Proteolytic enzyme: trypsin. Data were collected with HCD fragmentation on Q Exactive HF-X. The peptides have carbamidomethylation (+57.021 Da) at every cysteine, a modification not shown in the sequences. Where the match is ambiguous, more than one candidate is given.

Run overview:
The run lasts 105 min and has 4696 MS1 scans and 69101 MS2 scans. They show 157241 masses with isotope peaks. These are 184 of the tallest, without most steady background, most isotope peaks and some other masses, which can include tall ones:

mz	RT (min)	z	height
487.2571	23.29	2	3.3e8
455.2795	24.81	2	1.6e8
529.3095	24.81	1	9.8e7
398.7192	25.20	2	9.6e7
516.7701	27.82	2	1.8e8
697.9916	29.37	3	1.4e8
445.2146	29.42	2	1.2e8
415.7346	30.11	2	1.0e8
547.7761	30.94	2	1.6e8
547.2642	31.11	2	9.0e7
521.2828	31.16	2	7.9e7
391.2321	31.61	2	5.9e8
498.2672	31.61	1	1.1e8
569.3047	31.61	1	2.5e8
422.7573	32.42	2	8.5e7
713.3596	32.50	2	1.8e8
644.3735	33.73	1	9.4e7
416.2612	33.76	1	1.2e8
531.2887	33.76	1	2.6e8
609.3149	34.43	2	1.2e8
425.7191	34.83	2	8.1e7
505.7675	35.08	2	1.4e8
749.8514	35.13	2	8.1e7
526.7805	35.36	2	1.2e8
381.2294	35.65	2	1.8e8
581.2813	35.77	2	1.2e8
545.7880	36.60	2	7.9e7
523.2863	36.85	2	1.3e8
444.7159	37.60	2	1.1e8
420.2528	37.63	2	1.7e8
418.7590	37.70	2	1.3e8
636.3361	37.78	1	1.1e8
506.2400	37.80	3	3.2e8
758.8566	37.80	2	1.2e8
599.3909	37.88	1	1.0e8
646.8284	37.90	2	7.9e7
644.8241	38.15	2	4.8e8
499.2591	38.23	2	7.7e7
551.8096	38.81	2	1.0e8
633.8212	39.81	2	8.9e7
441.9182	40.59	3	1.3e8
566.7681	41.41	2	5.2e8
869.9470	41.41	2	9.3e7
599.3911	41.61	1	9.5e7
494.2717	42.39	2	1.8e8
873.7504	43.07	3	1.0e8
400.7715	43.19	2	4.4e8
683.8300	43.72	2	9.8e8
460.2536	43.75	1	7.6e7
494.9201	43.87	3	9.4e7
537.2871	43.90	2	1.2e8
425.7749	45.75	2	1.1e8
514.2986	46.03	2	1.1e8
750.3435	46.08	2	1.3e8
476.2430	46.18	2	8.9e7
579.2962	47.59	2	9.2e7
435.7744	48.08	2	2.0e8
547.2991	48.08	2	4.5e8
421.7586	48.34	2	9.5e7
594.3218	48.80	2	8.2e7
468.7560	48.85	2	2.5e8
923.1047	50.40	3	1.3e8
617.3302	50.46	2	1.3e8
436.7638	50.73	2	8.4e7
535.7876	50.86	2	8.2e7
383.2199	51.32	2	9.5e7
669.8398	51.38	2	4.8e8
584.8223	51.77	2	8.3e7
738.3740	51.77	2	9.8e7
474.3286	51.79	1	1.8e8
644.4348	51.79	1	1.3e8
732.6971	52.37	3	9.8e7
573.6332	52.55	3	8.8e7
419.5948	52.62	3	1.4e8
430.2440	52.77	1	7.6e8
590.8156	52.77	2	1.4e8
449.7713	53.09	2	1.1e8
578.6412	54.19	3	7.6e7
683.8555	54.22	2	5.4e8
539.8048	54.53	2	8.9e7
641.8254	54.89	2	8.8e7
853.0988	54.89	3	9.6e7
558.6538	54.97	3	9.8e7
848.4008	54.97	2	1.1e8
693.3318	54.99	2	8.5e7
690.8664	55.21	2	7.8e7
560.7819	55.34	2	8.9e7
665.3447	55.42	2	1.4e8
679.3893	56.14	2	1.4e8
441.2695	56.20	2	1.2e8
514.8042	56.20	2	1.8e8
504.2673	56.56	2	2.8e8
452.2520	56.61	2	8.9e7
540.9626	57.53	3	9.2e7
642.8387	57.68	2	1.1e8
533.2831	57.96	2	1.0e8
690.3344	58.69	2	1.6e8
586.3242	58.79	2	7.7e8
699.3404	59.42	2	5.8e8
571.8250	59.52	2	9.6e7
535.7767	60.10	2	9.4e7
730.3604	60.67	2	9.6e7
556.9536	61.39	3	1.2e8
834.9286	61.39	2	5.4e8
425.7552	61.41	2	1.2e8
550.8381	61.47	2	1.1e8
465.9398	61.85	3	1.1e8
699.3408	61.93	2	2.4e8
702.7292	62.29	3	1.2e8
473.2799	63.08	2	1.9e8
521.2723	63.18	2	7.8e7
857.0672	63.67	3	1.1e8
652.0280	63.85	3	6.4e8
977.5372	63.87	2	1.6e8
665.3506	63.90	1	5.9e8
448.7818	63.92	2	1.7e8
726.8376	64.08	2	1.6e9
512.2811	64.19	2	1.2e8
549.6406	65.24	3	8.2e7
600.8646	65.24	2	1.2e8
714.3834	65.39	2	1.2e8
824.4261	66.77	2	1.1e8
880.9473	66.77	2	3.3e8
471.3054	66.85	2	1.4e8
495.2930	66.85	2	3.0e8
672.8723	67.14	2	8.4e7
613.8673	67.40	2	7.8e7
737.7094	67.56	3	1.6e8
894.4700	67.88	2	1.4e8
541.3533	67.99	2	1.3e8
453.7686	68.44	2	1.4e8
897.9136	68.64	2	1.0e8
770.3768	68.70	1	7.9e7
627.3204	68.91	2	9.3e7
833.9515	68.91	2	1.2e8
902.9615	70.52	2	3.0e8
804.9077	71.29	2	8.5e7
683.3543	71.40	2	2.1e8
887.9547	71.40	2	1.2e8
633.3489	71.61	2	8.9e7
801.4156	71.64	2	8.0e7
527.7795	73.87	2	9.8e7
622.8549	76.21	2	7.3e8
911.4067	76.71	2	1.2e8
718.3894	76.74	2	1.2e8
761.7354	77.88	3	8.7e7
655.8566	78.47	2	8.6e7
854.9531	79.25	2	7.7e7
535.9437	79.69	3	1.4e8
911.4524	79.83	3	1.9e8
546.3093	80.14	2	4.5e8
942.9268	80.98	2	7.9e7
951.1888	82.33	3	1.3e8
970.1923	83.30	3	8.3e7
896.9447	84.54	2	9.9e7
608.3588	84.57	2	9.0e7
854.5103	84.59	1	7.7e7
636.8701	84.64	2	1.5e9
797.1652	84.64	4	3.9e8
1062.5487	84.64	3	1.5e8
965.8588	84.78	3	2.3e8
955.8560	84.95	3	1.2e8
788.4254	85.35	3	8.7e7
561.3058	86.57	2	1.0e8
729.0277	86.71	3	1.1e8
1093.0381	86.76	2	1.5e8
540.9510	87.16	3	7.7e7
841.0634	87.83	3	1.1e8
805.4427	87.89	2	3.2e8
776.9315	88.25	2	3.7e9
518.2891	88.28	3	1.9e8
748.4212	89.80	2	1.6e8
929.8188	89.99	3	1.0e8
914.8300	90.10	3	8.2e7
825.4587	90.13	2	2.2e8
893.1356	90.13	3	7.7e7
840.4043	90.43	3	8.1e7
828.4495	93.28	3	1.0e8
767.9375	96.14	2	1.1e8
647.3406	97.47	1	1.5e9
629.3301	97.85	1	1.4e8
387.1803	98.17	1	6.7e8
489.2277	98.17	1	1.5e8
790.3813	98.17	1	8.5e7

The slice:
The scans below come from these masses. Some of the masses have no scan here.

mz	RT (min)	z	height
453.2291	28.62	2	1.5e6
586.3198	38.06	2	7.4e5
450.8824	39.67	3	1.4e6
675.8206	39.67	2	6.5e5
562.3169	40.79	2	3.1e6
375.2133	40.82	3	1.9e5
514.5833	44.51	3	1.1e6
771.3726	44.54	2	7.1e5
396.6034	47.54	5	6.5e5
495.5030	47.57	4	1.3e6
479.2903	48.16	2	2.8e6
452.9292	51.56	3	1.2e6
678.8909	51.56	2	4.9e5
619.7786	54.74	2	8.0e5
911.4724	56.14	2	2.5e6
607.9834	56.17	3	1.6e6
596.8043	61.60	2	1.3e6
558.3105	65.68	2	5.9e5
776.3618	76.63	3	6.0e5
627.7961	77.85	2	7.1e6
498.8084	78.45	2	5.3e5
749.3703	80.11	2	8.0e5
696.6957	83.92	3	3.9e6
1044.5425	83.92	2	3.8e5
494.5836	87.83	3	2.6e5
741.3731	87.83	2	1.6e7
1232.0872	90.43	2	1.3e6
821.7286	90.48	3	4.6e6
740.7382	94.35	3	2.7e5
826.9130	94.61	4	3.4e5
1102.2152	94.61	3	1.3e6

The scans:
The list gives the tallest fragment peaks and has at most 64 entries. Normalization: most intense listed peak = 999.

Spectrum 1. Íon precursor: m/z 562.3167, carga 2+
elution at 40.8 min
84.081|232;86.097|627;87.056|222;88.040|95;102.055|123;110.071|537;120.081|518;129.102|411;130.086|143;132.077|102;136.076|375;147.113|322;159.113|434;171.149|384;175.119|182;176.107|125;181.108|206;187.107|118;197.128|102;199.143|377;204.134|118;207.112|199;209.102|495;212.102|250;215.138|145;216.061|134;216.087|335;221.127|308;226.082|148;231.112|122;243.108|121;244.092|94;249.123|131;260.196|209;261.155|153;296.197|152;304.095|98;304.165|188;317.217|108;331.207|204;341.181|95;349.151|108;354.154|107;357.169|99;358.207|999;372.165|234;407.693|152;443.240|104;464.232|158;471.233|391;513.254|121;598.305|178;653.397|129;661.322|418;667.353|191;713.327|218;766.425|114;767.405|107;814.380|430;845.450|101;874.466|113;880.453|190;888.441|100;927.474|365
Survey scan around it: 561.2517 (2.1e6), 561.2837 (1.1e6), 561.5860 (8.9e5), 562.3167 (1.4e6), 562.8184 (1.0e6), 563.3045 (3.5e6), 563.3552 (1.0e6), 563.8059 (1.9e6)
Proposed peptide: HAYVPVVPNK
ID confidence: secure, 99%
Assigned peaks:
  147.113 y1
  261.155 y2
  358.207 y3
  653.397 y6
  209.102 b2
  372.165 b3
  471.233 b4
  667.353 b6
  766.425 b7
  129.102 y1-H2O
  130.086 y1-NH3
  341.181 y3-NH3
  354.154 b3-H2O
  181.108 a2
  443.240 a4
  296.197 int VPV
  84.081 imm. K-NH3
  87.056 imm. N
  110.071 imm. H
  136.076 imm. Y

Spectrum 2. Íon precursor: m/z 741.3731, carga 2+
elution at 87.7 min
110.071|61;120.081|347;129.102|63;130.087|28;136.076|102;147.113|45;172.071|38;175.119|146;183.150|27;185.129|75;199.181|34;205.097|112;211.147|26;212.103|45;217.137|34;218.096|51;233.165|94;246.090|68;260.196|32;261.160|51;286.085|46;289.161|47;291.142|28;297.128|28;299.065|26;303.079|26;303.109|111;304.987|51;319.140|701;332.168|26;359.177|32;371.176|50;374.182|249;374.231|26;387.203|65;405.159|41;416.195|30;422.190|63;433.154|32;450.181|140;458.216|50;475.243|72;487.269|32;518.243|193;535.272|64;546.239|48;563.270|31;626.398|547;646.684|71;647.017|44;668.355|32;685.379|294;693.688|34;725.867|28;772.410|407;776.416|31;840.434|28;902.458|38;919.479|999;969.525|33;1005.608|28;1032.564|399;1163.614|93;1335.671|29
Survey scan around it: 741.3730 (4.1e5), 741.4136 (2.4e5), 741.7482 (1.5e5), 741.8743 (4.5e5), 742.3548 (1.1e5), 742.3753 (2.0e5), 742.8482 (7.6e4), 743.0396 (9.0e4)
Proposed peptide: FGNMIFSPIWNR
ID confidence: secure, 99%
Assigned peaks:
  175.119 y1
  289.161 y2
  475.243 y3
  685.379 y5
  772.410 y6
  919.479 y7
  1032.564 y8
  1163.614 y9
  205.097 b2
  319.140 b3
  450.181 b4
  563.270 b5
  458.216 y3-NH3
  668.355 y5-NH3
  902.458 y7-NH3
  433.154 b4-NH3
  546.239 b5-NH3
  291.142 a3
  535.272 a5
  172.071 int GN
  218.096 int NM-CO
  233.165 int IF-CO
  246.090 int NM
  261.160 int IF
  359.177 int NMI
  416.195 int GNMI
  120.081 imm. F

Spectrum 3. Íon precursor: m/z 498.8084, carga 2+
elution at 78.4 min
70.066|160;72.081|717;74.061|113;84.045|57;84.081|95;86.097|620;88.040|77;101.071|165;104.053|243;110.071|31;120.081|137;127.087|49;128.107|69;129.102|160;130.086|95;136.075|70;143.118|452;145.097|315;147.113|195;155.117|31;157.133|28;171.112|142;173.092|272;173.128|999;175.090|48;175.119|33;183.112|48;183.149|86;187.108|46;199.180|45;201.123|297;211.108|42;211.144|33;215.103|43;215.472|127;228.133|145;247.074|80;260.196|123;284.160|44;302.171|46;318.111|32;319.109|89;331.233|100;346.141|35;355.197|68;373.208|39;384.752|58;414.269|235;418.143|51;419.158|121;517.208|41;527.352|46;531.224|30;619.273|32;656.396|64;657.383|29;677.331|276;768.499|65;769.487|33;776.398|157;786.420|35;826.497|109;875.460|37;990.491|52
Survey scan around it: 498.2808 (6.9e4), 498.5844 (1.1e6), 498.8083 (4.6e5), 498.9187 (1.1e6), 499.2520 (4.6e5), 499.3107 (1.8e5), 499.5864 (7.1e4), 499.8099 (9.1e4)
Proposed peptide: GLGLEIPGLK
ID confidence: secure, 99%
Assigned peaks:
  147.113 y1
  260.196 y2
  414.269 y4
  527.352 y5
  656.396 y6
  769.487 y7
  826.497 y8
  171.112 b2
  228.133 b3
  129.102 y1-H2O
  130.086 y1-NH3
  143.118 a2
  70.066 imm. P
  84.045 imm. E-H2O
  84.081 imm. K-NH3
  86.097 imm. L/I

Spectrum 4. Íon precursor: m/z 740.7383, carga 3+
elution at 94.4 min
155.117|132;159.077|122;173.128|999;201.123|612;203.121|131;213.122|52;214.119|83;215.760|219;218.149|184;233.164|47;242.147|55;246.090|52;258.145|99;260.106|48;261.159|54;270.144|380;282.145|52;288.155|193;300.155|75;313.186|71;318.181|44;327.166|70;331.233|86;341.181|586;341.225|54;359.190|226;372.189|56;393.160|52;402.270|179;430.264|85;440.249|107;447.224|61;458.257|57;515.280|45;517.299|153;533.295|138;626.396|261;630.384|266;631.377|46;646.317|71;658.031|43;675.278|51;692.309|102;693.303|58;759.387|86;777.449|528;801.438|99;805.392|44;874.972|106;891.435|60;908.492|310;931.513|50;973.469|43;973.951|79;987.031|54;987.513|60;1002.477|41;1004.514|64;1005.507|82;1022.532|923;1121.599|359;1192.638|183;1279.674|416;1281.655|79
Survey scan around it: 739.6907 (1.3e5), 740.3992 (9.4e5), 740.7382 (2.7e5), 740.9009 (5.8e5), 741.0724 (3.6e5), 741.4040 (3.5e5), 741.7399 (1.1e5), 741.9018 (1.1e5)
Proposed peptide: VMQLFGLVNTLLDKDPTTSK
ID confidence: probable, 90%
Assigned peaks:
  533.295 y5
  891.435 y8
  1004.514 y9
  801.438 y15++
  874.972 y16++
  931.513 y17++
  515.280 y5-H2O
  258.145 y5-H2O++
  759.387 y7-NH3
  987.031 y18-NH3++
  203.121 a2
Looks chimeric with: SLSAVNMFLDAIAK (2+, m/z 740.40): b2 201.123, y2 218.149, b3 288.155, y3 331.233, b4 359.190, y4 402.270, b5 458.257, y5 517.299, y6 630.384, y7 777.449, y8 908.492, y9 1022.532, y10 1121.599, y11 1192.638, y12 1279.674

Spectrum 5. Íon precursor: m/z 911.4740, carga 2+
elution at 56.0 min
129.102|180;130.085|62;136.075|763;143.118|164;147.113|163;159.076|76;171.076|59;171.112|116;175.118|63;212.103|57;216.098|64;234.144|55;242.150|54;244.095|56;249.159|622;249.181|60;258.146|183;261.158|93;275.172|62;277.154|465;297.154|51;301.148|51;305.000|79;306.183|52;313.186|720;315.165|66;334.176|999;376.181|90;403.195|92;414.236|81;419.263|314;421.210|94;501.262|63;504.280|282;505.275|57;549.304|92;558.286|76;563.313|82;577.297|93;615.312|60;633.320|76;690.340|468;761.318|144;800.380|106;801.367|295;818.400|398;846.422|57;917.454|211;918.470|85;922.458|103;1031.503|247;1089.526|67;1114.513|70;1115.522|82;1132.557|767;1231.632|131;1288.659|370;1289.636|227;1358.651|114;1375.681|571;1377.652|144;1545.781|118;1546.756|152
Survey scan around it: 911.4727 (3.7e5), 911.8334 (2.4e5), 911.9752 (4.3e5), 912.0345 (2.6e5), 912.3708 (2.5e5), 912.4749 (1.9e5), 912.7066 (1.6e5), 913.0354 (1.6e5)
Proposed peptide: LYGISGVTNVQGETQQK
ID confidence: secure, 99%
Assigned peaks:
  147.113 y1
  275.172 y2
  504.280 y4
  633.320 y5
  690.340 y6
  818.400 y7
  1031.503 y9
  1132.557 y10
  1231.632 y11
  1288.659 y12
  1375.681 y13
  1545.781 y15
  277.154 b2
  334.176 b3
  129.102 y1-H2O
  130.085 y1-NH3
  258.146 y2-NH3
  615.312 y5-H2O
  801.367 y7-NH3
  1115.522 y10-NH3
  1358.651 y13-NH3
  846.422 y16-NH3++
  249.159 a2
  306.183 a3
  143.118 int GI-CO
  171.112 int GI
  216.098 int TN
  297.154 int VTN-H2O
  315.165 int VTN
  414.236 int VTNV
  421.210 int YGIS
  136.075 imm. Y

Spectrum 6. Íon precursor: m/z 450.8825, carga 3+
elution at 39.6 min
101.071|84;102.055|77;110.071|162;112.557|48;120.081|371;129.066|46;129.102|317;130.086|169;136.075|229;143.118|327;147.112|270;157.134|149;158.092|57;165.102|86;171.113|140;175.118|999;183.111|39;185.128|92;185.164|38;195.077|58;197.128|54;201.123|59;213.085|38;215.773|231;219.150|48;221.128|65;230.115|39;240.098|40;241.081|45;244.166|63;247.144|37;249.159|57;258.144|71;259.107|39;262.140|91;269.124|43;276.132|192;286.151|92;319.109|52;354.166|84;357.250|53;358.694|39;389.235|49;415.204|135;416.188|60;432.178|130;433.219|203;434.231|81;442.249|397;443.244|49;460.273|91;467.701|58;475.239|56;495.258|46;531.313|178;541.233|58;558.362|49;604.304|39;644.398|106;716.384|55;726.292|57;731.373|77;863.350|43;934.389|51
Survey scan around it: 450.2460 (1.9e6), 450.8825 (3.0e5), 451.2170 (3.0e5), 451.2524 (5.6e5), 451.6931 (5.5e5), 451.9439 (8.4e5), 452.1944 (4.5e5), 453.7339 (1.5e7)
Proposed peptide: VAVFAHGDYEDK
ID confidence: secure, 98%
Assigned peaks:
  147.112 y1
  262.140 y2
  726.292 y6
  863.350 y7
  432.178 y7++
  934.389 y8
  467.701 y8++
  541.233 y9++
  171.113 b2
  129.102 y1-H2O
  130.086 y1-NH3
  143.118 a2
  102.055 imm. E
  110.071 imm. H
  120.081 imm. F
  136.075 imm. Y

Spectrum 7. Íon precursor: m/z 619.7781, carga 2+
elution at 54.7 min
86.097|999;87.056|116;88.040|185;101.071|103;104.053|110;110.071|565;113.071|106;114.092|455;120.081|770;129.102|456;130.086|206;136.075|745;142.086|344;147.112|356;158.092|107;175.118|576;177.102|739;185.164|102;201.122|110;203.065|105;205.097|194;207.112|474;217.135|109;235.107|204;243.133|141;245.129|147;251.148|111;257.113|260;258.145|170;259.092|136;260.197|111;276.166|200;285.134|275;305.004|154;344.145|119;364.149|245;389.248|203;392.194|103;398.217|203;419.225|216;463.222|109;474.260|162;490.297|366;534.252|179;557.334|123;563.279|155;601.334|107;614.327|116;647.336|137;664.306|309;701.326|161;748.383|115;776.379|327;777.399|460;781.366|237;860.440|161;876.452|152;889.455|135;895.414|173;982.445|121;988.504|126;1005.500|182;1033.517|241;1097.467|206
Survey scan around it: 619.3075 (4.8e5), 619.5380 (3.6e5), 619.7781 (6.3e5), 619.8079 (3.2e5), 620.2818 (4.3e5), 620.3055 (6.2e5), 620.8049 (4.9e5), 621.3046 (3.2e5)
Proposed peptide: (ac)-VDSNCMTLTR
ID confidence: secure, 99%
Assigned peaks:
  175.118 y1
  276.166 y2
  389.248 y3
  490.297 y4
  781.366 y6
  895.414 y7
  982.445 y8
  1097.467 y9
  142.086 b1
  257.113 b2
  344.145 b3
  158.092 y1-NH3
  114.092 a1
  86.097 imm. L/I
  87.056 imm. N
  88.040 imm. D
  104.053 imm. M

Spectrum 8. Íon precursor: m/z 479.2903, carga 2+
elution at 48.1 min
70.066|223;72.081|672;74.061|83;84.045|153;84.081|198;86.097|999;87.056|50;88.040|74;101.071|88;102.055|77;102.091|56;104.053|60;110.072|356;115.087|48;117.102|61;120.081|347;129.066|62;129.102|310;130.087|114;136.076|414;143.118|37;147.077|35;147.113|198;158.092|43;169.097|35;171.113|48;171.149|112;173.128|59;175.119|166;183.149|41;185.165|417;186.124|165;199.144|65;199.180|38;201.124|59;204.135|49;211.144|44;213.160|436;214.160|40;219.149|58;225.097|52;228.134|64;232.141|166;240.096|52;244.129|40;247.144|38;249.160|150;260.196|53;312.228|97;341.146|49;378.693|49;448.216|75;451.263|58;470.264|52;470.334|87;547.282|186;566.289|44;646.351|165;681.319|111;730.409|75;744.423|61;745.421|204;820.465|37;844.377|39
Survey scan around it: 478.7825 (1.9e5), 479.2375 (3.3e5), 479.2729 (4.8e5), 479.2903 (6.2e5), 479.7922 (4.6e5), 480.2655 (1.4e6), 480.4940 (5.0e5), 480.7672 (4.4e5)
Proposed peptide: VLVVVTDGR
ID confidence: probable, 90%
Assigned peaks:
  175.119 y1
  232.141 y2
  448.216 y4
  547.282 y5
  646.351 y6
  745.421 y7
  213.160 b2
  312.228 b3
  158.092 y1-NH3
  185.165 a2
  171.149 int VV-CO
  173.128 int VT-CO
  199.144 int VV
  201.124 int VT
  72.081 imm. V
  74.061 imm. T
  86.097 imm. L/I
  88.040 imm. D

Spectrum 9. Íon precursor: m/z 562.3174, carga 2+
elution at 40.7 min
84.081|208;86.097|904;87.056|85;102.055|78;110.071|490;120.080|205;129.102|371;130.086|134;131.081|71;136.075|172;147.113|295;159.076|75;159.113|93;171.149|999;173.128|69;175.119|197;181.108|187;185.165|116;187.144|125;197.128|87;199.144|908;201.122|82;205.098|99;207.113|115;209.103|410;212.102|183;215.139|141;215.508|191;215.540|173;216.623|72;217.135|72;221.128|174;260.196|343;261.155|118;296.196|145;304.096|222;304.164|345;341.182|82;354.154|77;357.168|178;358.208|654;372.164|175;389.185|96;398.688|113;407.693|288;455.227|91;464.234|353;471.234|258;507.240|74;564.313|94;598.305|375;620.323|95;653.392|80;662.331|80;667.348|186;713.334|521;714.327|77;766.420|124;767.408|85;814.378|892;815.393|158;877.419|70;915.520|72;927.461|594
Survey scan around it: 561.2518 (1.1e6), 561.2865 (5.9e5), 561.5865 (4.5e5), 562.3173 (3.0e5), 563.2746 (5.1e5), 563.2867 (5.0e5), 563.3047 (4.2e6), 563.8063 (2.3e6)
The same precursor as scan 1 and at about the same time. The peaks in common include that scan's b3, b4, b6, b7, y1, y2, y3 and y6.
Proposed peptide: HAYVPVVPNK
ID confidence: secure, 99%
Assigned peaks:
  147.113 y1
  261.155 y2
  358.208 y3
  653.392 y6
  915.520 y8
  209.103 b2
  372.164 b3
  471.234 b4
  667.348 b6
  766.420 b7
  129.102 y1-H2O
  130.086 y1-NH3
  341.182 y3-NH3
  354.154 b3-H2O
  181.108 a2
  296.196 int VPV
  84.081 imm. K-NH3
  87.056 imm. N
  110.071 imm. H
  136.075 imm. Y

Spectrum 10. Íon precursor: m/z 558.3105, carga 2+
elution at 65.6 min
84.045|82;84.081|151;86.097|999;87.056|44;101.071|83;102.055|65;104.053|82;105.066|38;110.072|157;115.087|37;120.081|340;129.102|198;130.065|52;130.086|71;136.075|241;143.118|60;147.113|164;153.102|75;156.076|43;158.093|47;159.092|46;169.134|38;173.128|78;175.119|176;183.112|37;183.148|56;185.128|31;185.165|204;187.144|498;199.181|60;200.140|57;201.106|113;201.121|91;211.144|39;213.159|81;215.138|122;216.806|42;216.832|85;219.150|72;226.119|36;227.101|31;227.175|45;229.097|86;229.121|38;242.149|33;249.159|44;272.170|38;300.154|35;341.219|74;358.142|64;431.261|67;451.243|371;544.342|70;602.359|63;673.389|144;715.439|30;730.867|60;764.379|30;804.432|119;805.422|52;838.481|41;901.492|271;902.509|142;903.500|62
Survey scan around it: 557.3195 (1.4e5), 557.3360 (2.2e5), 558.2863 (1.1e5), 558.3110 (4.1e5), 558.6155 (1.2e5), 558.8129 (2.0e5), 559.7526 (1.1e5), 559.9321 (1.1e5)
Proposed peptide: TLPMEIGNLK
ID confidence: secure, 99%
Assigned peaks:
  147.113 y1
  431.261 y4
  544.342 y5
  673.389 y6
  804.432 y7
  901.492 y8
  451.243 y8++
  215.138 b2
  129.102 y1-H2O
  130.086 y1-NH3
  187.144 a2
  183.148 int LP-CO
  211.144 int LP
  300.154 int EIG
  358.142 int PME
  84.045 imm. E-H2O
  84.081 imm. K-NH3
  86.097 imm. L/I
  87.056 imm. N
  102.055 imm. E
  104.053 imm. M

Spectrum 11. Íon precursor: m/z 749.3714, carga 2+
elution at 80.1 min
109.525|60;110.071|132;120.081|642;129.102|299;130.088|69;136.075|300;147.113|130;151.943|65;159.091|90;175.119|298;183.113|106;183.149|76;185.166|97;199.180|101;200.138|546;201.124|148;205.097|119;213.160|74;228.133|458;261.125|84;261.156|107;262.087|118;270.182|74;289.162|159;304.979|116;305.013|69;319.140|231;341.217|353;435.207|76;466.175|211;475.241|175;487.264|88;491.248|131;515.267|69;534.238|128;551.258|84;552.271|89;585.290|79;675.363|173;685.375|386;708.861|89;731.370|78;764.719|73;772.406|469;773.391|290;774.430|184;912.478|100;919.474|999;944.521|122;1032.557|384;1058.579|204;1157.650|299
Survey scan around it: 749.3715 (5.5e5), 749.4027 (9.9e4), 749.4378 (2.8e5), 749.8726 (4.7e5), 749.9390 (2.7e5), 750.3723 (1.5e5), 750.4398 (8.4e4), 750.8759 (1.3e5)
Relative to scan 2, this peptide measures about 16.00 Da heavier. The peaks in common include scan 2's b3, y1, y2, y3, y5, y6, y7 and y8. Moved by the same mass: scan 2's b4 to 466.175.
Proposed peptide: FGNM(ox)IFSPIWNR
ID confidence: secure, 99%
Assigned peaks:
  175.119 y1
  289.162 y2
  475.241 y3
  685.375 y5
  772.406 y6
  919.474 y7
  1032.557 y8
  205.097 b2
  319.140 b3
  466.175 b4
  261.125 int M(ox)I
  262.087 int NM(ox)
  120.081 imm. F
  159.091 imm. W

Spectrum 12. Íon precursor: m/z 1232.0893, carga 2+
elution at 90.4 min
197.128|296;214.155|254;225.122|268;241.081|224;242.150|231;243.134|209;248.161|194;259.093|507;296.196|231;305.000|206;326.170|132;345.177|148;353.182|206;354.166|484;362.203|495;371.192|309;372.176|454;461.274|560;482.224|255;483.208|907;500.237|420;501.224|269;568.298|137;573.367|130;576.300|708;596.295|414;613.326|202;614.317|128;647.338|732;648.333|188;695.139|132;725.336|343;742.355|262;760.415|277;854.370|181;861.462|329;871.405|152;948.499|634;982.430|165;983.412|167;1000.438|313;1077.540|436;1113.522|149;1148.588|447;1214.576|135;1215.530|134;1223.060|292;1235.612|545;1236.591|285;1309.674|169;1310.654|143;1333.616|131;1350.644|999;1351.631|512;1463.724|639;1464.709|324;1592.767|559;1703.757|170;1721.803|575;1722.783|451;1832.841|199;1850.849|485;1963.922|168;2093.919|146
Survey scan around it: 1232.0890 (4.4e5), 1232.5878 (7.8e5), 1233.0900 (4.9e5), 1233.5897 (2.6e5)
Proposed peptide: QLEELEEELDSAESTLAEVNSK
ID confidence: secure, 99%
Assigned peaks:
  576.300 y5
  647.338 y6
  760.415 y7
  861.462 y8
  948.499 y9
  1077.540 y10
  1148.588 y11
  1235.612 y12
  1350.644 y13
  1463.724 y14
  1592.767 y15
  1721.803 y16
  1850.849 y17
  1963.922 y18
  242.150 b2
  371.192 b3
  500.237 b4
  613.326 b5
  742.355 b6
  871.405 b7
  1000.438 b8
  1113.522 b9
  1703.757 b15
  1333.616 y13-NH3
  1832.841 y17-H2O
  225.122 b2-NH3
  353.182 b3-H2O
  354.166 b3-NH3
  482.224 b4-H2O
  483.208 b4-NH3
  596.295 b5-NH3
  725.336 b6-NH3
  854.370 b7-NH3
  982.430 b8-H2O
  983.412 b8-NH3
  214.155 a2
  1223.060 precursor-H2O++
  241.081 int EE-H2O
  243.134 int LE
  259.093 int EE
  372.176 int LEE

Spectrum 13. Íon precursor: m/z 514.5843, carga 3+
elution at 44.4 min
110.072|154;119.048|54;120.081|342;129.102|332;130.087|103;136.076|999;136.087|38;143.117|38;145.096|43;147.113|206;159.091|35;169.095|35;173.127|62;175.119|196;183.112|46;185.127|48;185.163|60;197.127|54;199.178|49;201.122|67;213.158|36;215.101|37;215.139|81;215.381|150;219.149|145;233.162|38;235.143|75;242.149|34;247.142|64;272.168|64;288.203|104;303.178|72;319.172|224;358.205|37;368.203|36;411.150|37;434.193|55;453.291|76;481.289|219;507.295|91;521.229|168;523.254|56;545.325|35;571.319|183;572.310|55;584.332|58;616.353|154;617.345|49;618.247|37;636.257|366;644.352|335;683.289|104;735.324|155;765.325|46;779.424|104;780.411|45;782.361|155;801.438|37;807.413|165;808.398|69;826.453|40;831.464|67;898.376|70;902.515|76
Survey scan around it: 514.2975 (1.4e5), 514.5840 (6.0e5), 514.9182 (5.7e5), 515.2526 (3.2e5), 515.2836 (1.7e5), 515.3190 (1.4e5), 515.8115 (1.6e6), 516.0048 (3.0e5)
Proposed peptide: RGPGLYYVDSDGSR
ID confidence: secure, 99%
Assigned peaks:
  175.119 y1
  319.172 y3
  434.193 y4
  521.229 y5
  636.257 y6
  735.324 y7
  368.203 b4
  481.289 b5
  644.352 b6
  807.413 b7
  618.247 y6-H2O
  453.291 a5
  616.353 a6
  215.101 int VD
  136.076 imm. Y

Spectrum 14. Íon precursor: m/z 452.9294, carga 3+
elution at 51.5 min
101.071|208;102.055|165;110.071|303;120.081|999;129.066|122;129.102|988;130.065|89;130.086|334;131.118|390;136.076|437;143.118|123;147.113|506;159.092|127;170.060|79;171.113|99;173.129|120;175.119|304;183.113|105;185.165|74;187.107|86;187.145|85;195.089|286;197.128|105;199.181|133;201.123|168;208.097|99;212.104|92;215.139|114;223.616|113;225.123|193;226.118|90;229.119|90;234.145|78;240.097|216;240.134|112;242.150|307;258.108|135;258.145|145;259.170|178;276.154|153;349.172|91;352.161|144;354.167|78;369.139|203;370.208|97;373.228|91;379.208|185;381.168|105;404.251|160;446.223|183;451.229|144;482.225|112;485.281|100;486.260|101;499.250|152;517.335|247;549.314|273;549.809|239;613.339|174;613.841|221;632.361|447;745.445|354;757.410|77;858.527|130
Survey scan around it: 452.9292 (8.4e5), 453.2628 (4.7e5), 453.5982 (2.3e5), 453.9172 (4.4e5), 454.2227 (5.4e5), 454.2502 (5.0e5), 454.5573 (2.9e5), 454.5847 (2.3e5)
Proposed peptide: LQQEILDLKEK
ID confidence: secure, 99%
Assigned peaks:
  147.113 y1
  276.154 y2
  404.251 y3
  517.335 y4
  259.170 y4++
  632.361 y5
  745.445 y6
  373.228 y6++
  858.527 y7
  242.150 b2
  370.208 b3
  499.250 b4
  129.102 y1-H2O
  130.086 y1-NH3
  258.145 y2-H2O
  485.281 y8-H2O++
  549.314 y9-H2O++
  549.809 y9-NH3++
  613.339 y10-H2O++
  613.841 y10-NH3++
  225.123 b2-NH3
  482.225 b4-NH3
  101.071 imm. Q
  102.055 imm. E

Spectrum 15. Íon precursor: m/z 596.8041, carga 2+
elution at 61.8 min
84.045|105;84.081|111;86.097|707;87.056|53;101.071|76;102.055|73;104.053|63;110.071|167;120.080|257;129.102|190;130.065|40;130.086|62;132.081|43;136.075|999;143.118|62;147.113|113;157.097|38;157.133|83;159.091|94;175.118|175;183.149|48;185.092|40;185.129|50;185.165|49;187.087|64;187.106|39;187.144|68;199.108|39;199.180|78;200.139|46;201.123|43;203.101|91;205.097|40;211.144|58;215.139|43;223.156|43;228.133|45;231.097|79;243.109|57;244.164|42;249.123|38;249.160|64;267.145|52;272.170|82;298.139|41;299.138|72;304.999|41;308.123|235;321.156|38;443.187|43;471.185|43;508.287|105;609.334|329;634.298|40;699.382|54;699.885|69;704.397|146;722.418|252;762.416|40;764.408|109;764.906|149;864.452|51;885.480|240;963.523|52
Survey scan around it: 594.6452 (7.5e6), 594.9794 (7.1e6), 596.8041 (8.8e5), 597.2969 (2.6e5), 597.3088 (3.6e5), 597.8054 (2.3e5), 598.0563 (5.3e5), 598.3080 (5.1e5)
Proposed peptide: SGYYITGLYR
ID confidence: secure, 99%
Assigned peaks:
  175.118 y1
  508.287 y4
  609.334 y5
  722.418 y6
  885.480 y7
  308.123 b3
  471.185 b4
  321.156 y2-NH3
  187.144 int IT-CO
  215.139 int IT
  86.097 imm. L/I
  136.075 imm. Y

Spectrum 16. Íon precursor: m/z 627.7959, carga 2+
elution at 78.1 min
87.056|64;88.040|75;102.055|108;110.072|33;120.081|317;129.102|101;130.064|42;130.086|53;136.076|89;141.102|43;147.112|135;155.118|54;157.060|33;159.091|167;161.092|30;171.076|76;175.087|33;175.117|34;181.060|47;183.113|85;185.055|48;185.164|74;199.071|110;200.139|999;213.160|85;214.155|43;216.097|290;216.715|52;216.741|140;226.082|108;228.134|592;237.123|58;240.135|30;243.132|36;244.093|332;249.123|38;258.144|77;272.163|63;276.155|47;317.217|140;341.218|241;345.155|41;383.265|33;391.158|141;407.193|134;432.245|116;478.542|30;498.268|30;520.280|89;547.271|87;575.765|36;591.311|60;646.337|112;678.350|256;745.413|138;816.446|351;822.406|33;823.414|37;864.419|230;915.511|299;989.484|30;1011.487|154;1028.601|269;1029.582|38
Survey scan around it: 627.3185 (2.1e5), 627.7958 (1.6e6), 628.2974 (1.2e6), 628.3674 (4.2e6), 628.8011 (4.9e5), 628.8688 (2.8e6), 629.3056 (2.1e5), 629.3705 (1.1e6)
Proposed peptide: NEFWSALMEK
ID confidence: secure, 99%
Assigned peaks:
  147.112 y1
  276.155 y2
  407.193 y3
  520.280 y4
  591.311 y5
  678.350 y6
  864.419 y7
  1011.487 y8
  244.093 b2
  391.158 b3
  129.102 y1-H2O
  130.086 y1-NH3
  258.144 y2-H2O
  226.082 b2-H2O
  87.056 a1
  216.097 a2
  345.155 int WSA
  102.055 imm. E
  120.081 imm. F
  159.091 imm. W

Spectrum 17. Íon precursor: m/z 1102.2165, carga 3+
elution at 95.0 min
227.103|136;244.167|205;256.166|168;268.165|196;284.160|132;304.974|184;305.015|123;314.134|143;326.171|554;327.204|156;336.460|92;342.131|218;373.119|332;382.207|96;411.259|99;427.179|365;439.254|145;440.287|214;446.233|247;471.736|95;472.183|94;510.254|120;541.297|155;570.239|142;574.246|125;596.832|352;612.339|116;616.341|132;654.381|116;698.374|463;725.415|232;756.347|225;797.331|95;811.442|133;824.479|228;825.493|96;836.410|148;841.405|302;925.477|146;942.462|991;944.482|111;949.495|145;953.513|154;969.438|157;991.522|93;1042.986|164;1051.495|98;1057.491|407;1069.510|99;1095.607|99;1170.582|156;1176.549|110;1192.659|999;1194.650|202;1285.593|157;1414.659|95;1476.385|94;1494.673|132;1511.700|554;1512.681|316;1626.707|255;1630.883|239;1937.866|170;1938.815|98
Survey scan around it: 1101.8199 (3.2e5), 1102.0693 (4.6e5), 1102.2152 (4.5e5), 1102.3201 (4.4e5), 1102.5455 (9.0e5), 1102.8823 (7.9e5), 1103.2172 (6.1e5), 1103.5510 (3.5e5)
Proposed peptide: AIAALVDAVEPGLFPDVDPEDLDPNDAVNNAK
ID confidence: secure, 99%
Assigned peaks:
  446.233 y4
  616.341 y6
  942.462 y9
  471.736 y9++
  1057.491 y10
  1170.582 y11
  1285.593 y12
  1414.659 y13
  1511.700 y14
  756.347 y14++
  1626.707 y15
  1937.866 y18
  969.438 y18++
  1042.986 y19++
  1176.549 y22++
  256.166 b3
  327.204 b4
  440.287 b5
  654.381 b7
  725.415 b8
  824.479 b9
  953.513 b10
  1494.673 y14-NH3
  268.165 int PGL
  326.171 int VEP
  342.131 int DPE
  427.179 int PDVD
  570.239 int PEDLD

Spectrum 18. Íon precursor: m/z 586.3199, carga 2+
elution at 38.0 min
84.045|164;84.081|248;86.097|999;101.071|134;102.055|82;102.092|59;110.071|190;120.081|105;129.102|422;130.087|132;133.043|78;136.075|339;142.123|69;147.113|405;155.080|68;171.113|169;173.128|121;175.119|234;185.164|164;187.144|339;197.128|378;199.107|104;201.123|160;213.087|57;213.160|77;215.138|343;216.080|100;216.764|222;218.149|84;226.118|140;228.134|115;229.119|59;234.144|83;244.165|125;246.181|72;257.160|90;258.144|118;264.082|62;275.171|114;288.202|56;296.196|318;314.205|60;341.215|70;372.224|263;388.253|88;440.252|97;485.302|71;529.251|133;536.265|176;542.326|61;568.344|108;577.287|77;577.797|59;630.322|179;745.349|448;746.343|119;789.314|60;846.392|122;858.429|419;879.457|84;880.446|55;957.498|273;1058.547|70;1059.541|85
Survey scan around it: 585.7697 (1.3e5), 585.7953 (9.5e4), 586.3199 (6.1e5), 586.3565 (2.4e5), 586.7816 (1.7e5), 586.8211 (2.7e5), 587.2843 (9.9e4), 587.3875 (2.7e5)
Proposed peptide: ITVIDGNSPQK
ID confidence: secure, 99%
Assigned peaks:
  147.113 y1
  275.171 y2
  372.224 y3
  630.322 y6
  745.349 y7
  858.429 y8
  957.498 y9
  1058.547 y10
  215.138 b2
  314.205 b3
  129.102 y1-H2O
  130.087 y1-NH3
  257.160 y2-H2O
  258.144 y2-NH3
  197.128 b2-H2O
  296.196 b3-H2O
  879.457 b9-H2O
  880.446 b9-NH3
  187.144 a2
  173.128 int TV-CO
  185.164 int VI-CO
  201.123 int TV
  213.160 int VI
  226.118 int PQ
  229.119 int ID
  84.045 imm. Q-NH3
  84.081 imm. K-NH3
  86.097 imm. L/I
  101.071 imm. Q
  1059.541 y10 iso1

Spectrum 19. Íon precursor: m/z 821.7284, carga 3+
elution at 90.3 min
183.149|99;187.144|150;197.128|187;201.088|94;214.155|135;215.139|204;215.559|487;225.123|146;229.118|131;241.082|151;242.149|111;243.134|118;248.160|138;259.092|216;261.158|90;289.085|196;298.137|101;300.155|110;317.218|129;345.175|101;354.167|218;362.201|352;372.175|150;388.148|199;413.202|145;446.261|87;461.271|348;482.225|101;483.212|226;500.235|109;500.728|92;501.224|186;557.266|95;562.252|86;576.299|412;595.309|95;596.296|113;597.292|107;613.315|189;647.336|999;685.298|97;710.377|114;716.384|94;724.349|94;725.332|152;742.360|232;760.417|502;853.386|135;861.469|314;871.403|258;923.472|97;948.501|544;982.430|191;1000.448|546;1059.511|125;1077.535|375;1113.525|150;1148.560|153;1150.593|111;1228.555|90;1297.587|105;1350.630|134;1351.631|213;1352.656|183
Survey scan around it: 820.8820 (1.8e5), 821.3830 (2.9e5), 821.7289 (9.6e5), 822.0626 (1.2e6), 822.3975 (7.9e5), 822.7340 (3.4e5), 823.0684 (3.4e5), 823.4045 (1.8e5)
The same neutral mass as scan 12, at another charge and at about the same time. Recurring here: that scan's b9, y5, y6, y7, y8, y9, y10 and y13.
Proposed peptide: QLEELEEELDSAESTLAEVNSK
ID confidence: secure, 99%
Assigned peaks:
  576.299 y5
  647.336 y6
  760.417 y7
  861.469 y8
  948.501 y9
  1077.535 y10
  1148.560 y11
  1350.630 y13
  242.149 b2
  500.235 b4
  613.315 b5
  742.360 b6
  871.403 b7
  1000.448 b8
  1113.525 b9
  1228.555 b10
  1059.511 y10-H2O
  225.123 b2-NH3
  354.167 b3-NH3
  482.225 b4-H2O
  483.212 b4-NH3
  595.309 b5-H2O
  596.296 b5-NH3
  724.349 b6-H2O
  725.332 b6-NH3
  853.386 b7-H2O
  982.430 b8-H2O
  1297.587 b11-H2O
  214.155 a2
  187.144 int TL-CO
  197.128 int TL-H2O
  201.088 int AE
  215.139 int TL
  229.118 int LD
  241.082 int EE-H2O
  243.134 int LE
  259.092 int EE
  300.155 int AEV
  372.175 int LEE
  1351.631 y13 iso1

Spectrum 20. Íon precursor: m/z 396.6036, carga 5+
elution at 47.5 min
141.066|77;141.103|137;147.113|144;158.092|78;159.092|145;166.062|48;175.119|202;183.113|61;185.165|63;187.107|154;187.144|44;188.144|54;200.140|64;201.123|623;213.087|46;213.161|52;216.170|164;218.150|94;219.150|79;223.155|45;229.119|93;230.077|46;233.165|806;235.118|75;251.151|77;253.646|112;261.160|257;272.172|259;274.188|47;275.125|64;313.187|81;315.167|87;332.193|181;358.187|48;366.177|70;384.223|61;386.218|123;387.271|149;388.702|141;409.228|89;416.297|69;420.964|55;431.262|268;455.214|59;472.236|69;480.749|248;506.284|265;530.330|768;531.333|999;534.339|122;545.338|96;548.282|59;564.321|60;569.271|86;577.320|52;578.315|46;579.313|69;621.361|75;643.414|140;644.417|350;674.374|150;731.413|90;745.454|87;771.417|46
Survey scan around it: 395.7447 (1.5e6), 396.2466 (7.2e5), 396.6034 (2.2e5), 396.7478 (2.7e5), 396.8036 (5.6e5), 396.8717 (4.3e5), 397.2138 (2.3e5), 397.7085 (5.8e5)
Proposed peptide: ADIHIGTFHESPPAPHPR
ID confidence: probable, 90%
Assigned peaks:
  175.119 y1
  272.172 y2
  409.228 y3
  506.284 y4
  253.646 y4++
  577.320 y5
  674.374 y6
  771.417 y7
  386.218 y7++
  158.092 y1-NH3

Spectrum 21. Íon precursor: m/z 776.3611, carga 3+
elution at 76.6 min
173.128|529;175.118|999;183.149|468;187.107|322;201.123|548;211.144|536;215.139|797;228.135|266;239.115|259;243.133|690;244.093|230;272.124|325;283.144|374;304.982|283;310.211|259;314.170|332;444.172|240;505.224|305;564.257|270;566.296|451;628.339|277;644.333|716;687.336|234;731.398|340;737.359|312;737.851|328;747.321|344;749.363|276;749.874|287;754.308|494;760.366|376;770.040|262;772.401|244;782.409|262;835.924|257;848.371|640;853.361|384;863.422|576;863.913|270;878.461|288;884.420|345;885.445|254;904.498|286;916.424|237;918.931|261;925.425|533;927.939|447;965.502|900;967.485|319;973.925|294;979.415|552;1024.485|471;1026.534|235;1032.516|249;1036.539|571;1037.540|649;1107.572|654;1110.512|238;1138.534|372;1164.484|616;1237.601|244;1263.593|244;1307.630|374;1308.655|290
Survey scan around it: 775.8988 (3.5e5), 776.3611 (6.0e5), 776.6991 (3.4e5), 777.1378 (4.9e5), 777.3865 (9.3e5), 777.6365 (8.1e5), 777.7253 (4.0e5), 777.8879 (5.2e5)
Proposed peptide: FYDDNVVPLVGQMTNQNDEK picked at isotope +1
ID confidence: probable, 90%
Assigned peaks:
  505.224 y4
  747.321 y6
  848.371 y7
  979.415 y8
  1164.484 y10
  737.359 y13++
  754.308 b6
  853.361 b7
  283.144 a2

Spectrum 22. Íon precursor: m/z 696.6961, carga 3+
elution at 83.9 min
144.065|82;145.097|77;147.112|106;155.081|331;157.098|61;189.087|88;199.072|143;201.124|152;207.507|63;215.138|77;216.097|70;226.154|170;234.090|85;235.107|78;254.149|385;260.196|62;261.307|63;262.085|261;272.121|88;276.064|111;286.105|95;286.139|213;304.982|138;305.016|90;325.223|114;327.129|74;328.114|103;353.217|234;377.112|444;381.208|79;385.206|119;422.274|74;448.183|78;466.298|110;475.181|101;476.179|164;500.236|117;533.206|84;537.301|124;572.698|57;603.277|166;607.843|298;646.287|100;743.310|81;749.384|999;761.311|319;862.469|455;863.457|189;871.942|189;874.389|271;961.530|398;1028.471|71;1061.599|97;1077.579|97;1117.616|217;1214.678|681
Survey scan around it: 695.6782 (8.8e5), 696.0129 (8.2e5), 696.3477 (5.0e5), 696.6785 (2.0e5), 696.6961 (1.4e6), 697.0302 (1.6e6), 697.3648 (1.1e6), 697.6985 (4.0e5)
Proposed peptide: TCDVGLDIPGVVLPDDFKK
ID confidence: secure, 99%
Assigned peaks:
  147.112 y1
  422.274 y3
  537.301 y4
  749.384 y6
  862.469 y7
  961.530 y8
  1117.616 y10
  1214.678 y11
  607.843 y11++
  262.085 b2
  377.112 b3
  476.179 b4
  533.206 b5
  646.287 b6
  761.311 b7
  874.389 b8
  1028.471 b10
  743.310 b7-H2O
  234.090 a2
  448.183 a4
  155.081 int PG
  157.098 int VG
  254.149 int PGV
  272.121 int DVG
  276.064 int CD
  286.139 int GLD
  328.114 int PDD
  353.217 int PGVV
  385.206 int DVGL
  475.181 int PDDF
  603.277 int PDDFK

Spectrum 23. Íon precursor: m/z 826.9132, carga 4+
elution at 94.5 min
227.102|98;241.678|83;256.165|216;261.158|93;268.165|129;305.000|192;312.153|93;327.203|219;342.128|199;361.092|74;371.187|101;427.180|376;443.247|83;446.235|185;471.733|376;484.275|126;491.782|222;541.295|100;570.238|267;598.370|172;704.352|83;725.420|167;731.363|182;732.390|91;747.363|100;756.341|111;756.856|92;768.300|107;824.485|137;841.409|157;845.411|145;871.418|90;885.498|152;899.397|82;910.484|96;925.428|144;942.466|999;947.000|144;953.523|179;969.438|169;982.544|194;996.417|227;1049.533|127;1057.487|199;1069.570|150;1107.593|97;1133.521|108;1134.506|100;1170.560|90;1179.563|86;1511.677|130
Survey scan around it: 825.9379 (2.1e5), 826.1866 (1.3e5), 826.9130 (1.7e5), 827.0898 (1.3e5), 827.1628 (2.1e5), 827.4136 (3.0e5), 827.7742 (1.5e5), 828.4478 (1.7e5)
Same neutral mass as scan 17, in a different charge state. Shared peaks include scan 17's y4, y9, y9++, y10, y11, y14, y14++ and y18++.
Proposed peptide: AIAALVDAVEPGLFPDVDPEDLDPNDAVNNAK
ID confidence: probable, 90%
Assigned peaks:
  446.235 y4
  731.363 y7
  845.411 y8
  942.466 y9
  471.733 y9++
  1057.487 y10
  1170.560 y11
  1511.677 y14
  756.341 y14++
  969.438 y18++
  256.165 b3
  327.203 b4
  725.420 b8
  824.485 b9
  953.523 b10
  1107.593 b12
  925.428 y9-NH3
  227.102 int EP
  261.158 int LF
  268.165 int PGL
  312.153 int PDV
  342.128 int DPE
  427.180 int PDVD
  570.238 int PEDLD

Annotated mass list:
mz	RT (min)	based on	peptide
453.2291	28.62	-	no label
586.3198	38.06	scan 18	ITVIDGNSPQK
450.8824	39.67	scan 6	VAVFAHGDYEDK
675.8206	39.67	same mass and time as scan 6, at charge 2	VAVFAHGDYEDK
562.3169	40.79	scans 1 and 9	HAYVPVVPNK
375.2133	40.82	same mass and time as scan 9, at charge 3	HAYVPVVPNK
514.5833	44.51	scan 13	RGPGLYYVDSDGSR
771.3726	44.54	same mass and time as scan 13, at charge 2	RGPGLYYVDSDGSR
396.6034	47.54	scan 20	ADIHIGTFHESPPAPHPR
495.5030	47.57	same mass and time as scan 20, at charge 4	ADIHIGTFHESPPAPHPR
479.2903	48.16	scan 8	VLVVVTDGR
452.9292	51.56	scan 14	LQQEILDLKEK
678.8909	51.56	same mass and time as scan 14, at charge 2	LQQEILDLKEK
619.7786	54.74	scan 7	(ac)-VDSNCMTLTR
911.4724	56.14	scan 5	LYGISGVTNVQGETQQK
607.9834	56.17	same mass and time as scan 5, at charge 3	LYGISGVTNVQGETQQK
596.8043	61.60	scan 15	SGYYITGLYR
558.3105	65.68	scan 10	TLPMEIGNLK
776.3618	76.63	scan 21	FYDDNVVPLVGQMTNQNDEK picked at isotope +1
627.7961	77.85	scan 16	NEFWSALMEK
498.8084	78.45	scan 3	GLGLEIPGLK
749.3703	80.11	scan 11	FGNM(ox)IFSPIWNR
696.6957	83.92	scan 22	TCDVGLDIPGVVLPDDFKK
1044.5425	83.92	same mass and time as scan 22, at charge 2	TCDVGLDIPGVVLPDDFKK
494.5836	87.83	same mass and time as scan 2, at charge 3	FGNMIFSPIWNR
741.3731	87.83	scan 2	FGNMIFSPIWNR
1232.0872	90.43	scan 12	QLEELEEELDSAESTLAEVNSK
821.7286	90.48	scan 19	QLEELEEELDSAESTLAEVNSK
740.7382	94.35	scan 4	VMQLFGLVNTLLDKDPTTSK
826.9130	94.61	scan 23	AIAALVDAVEPGLFPDVDPEDLDPNDAVNNAK
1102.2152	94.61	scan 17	AIAALVDAVEPGLFPDVDPEDLDPNDAVNNAK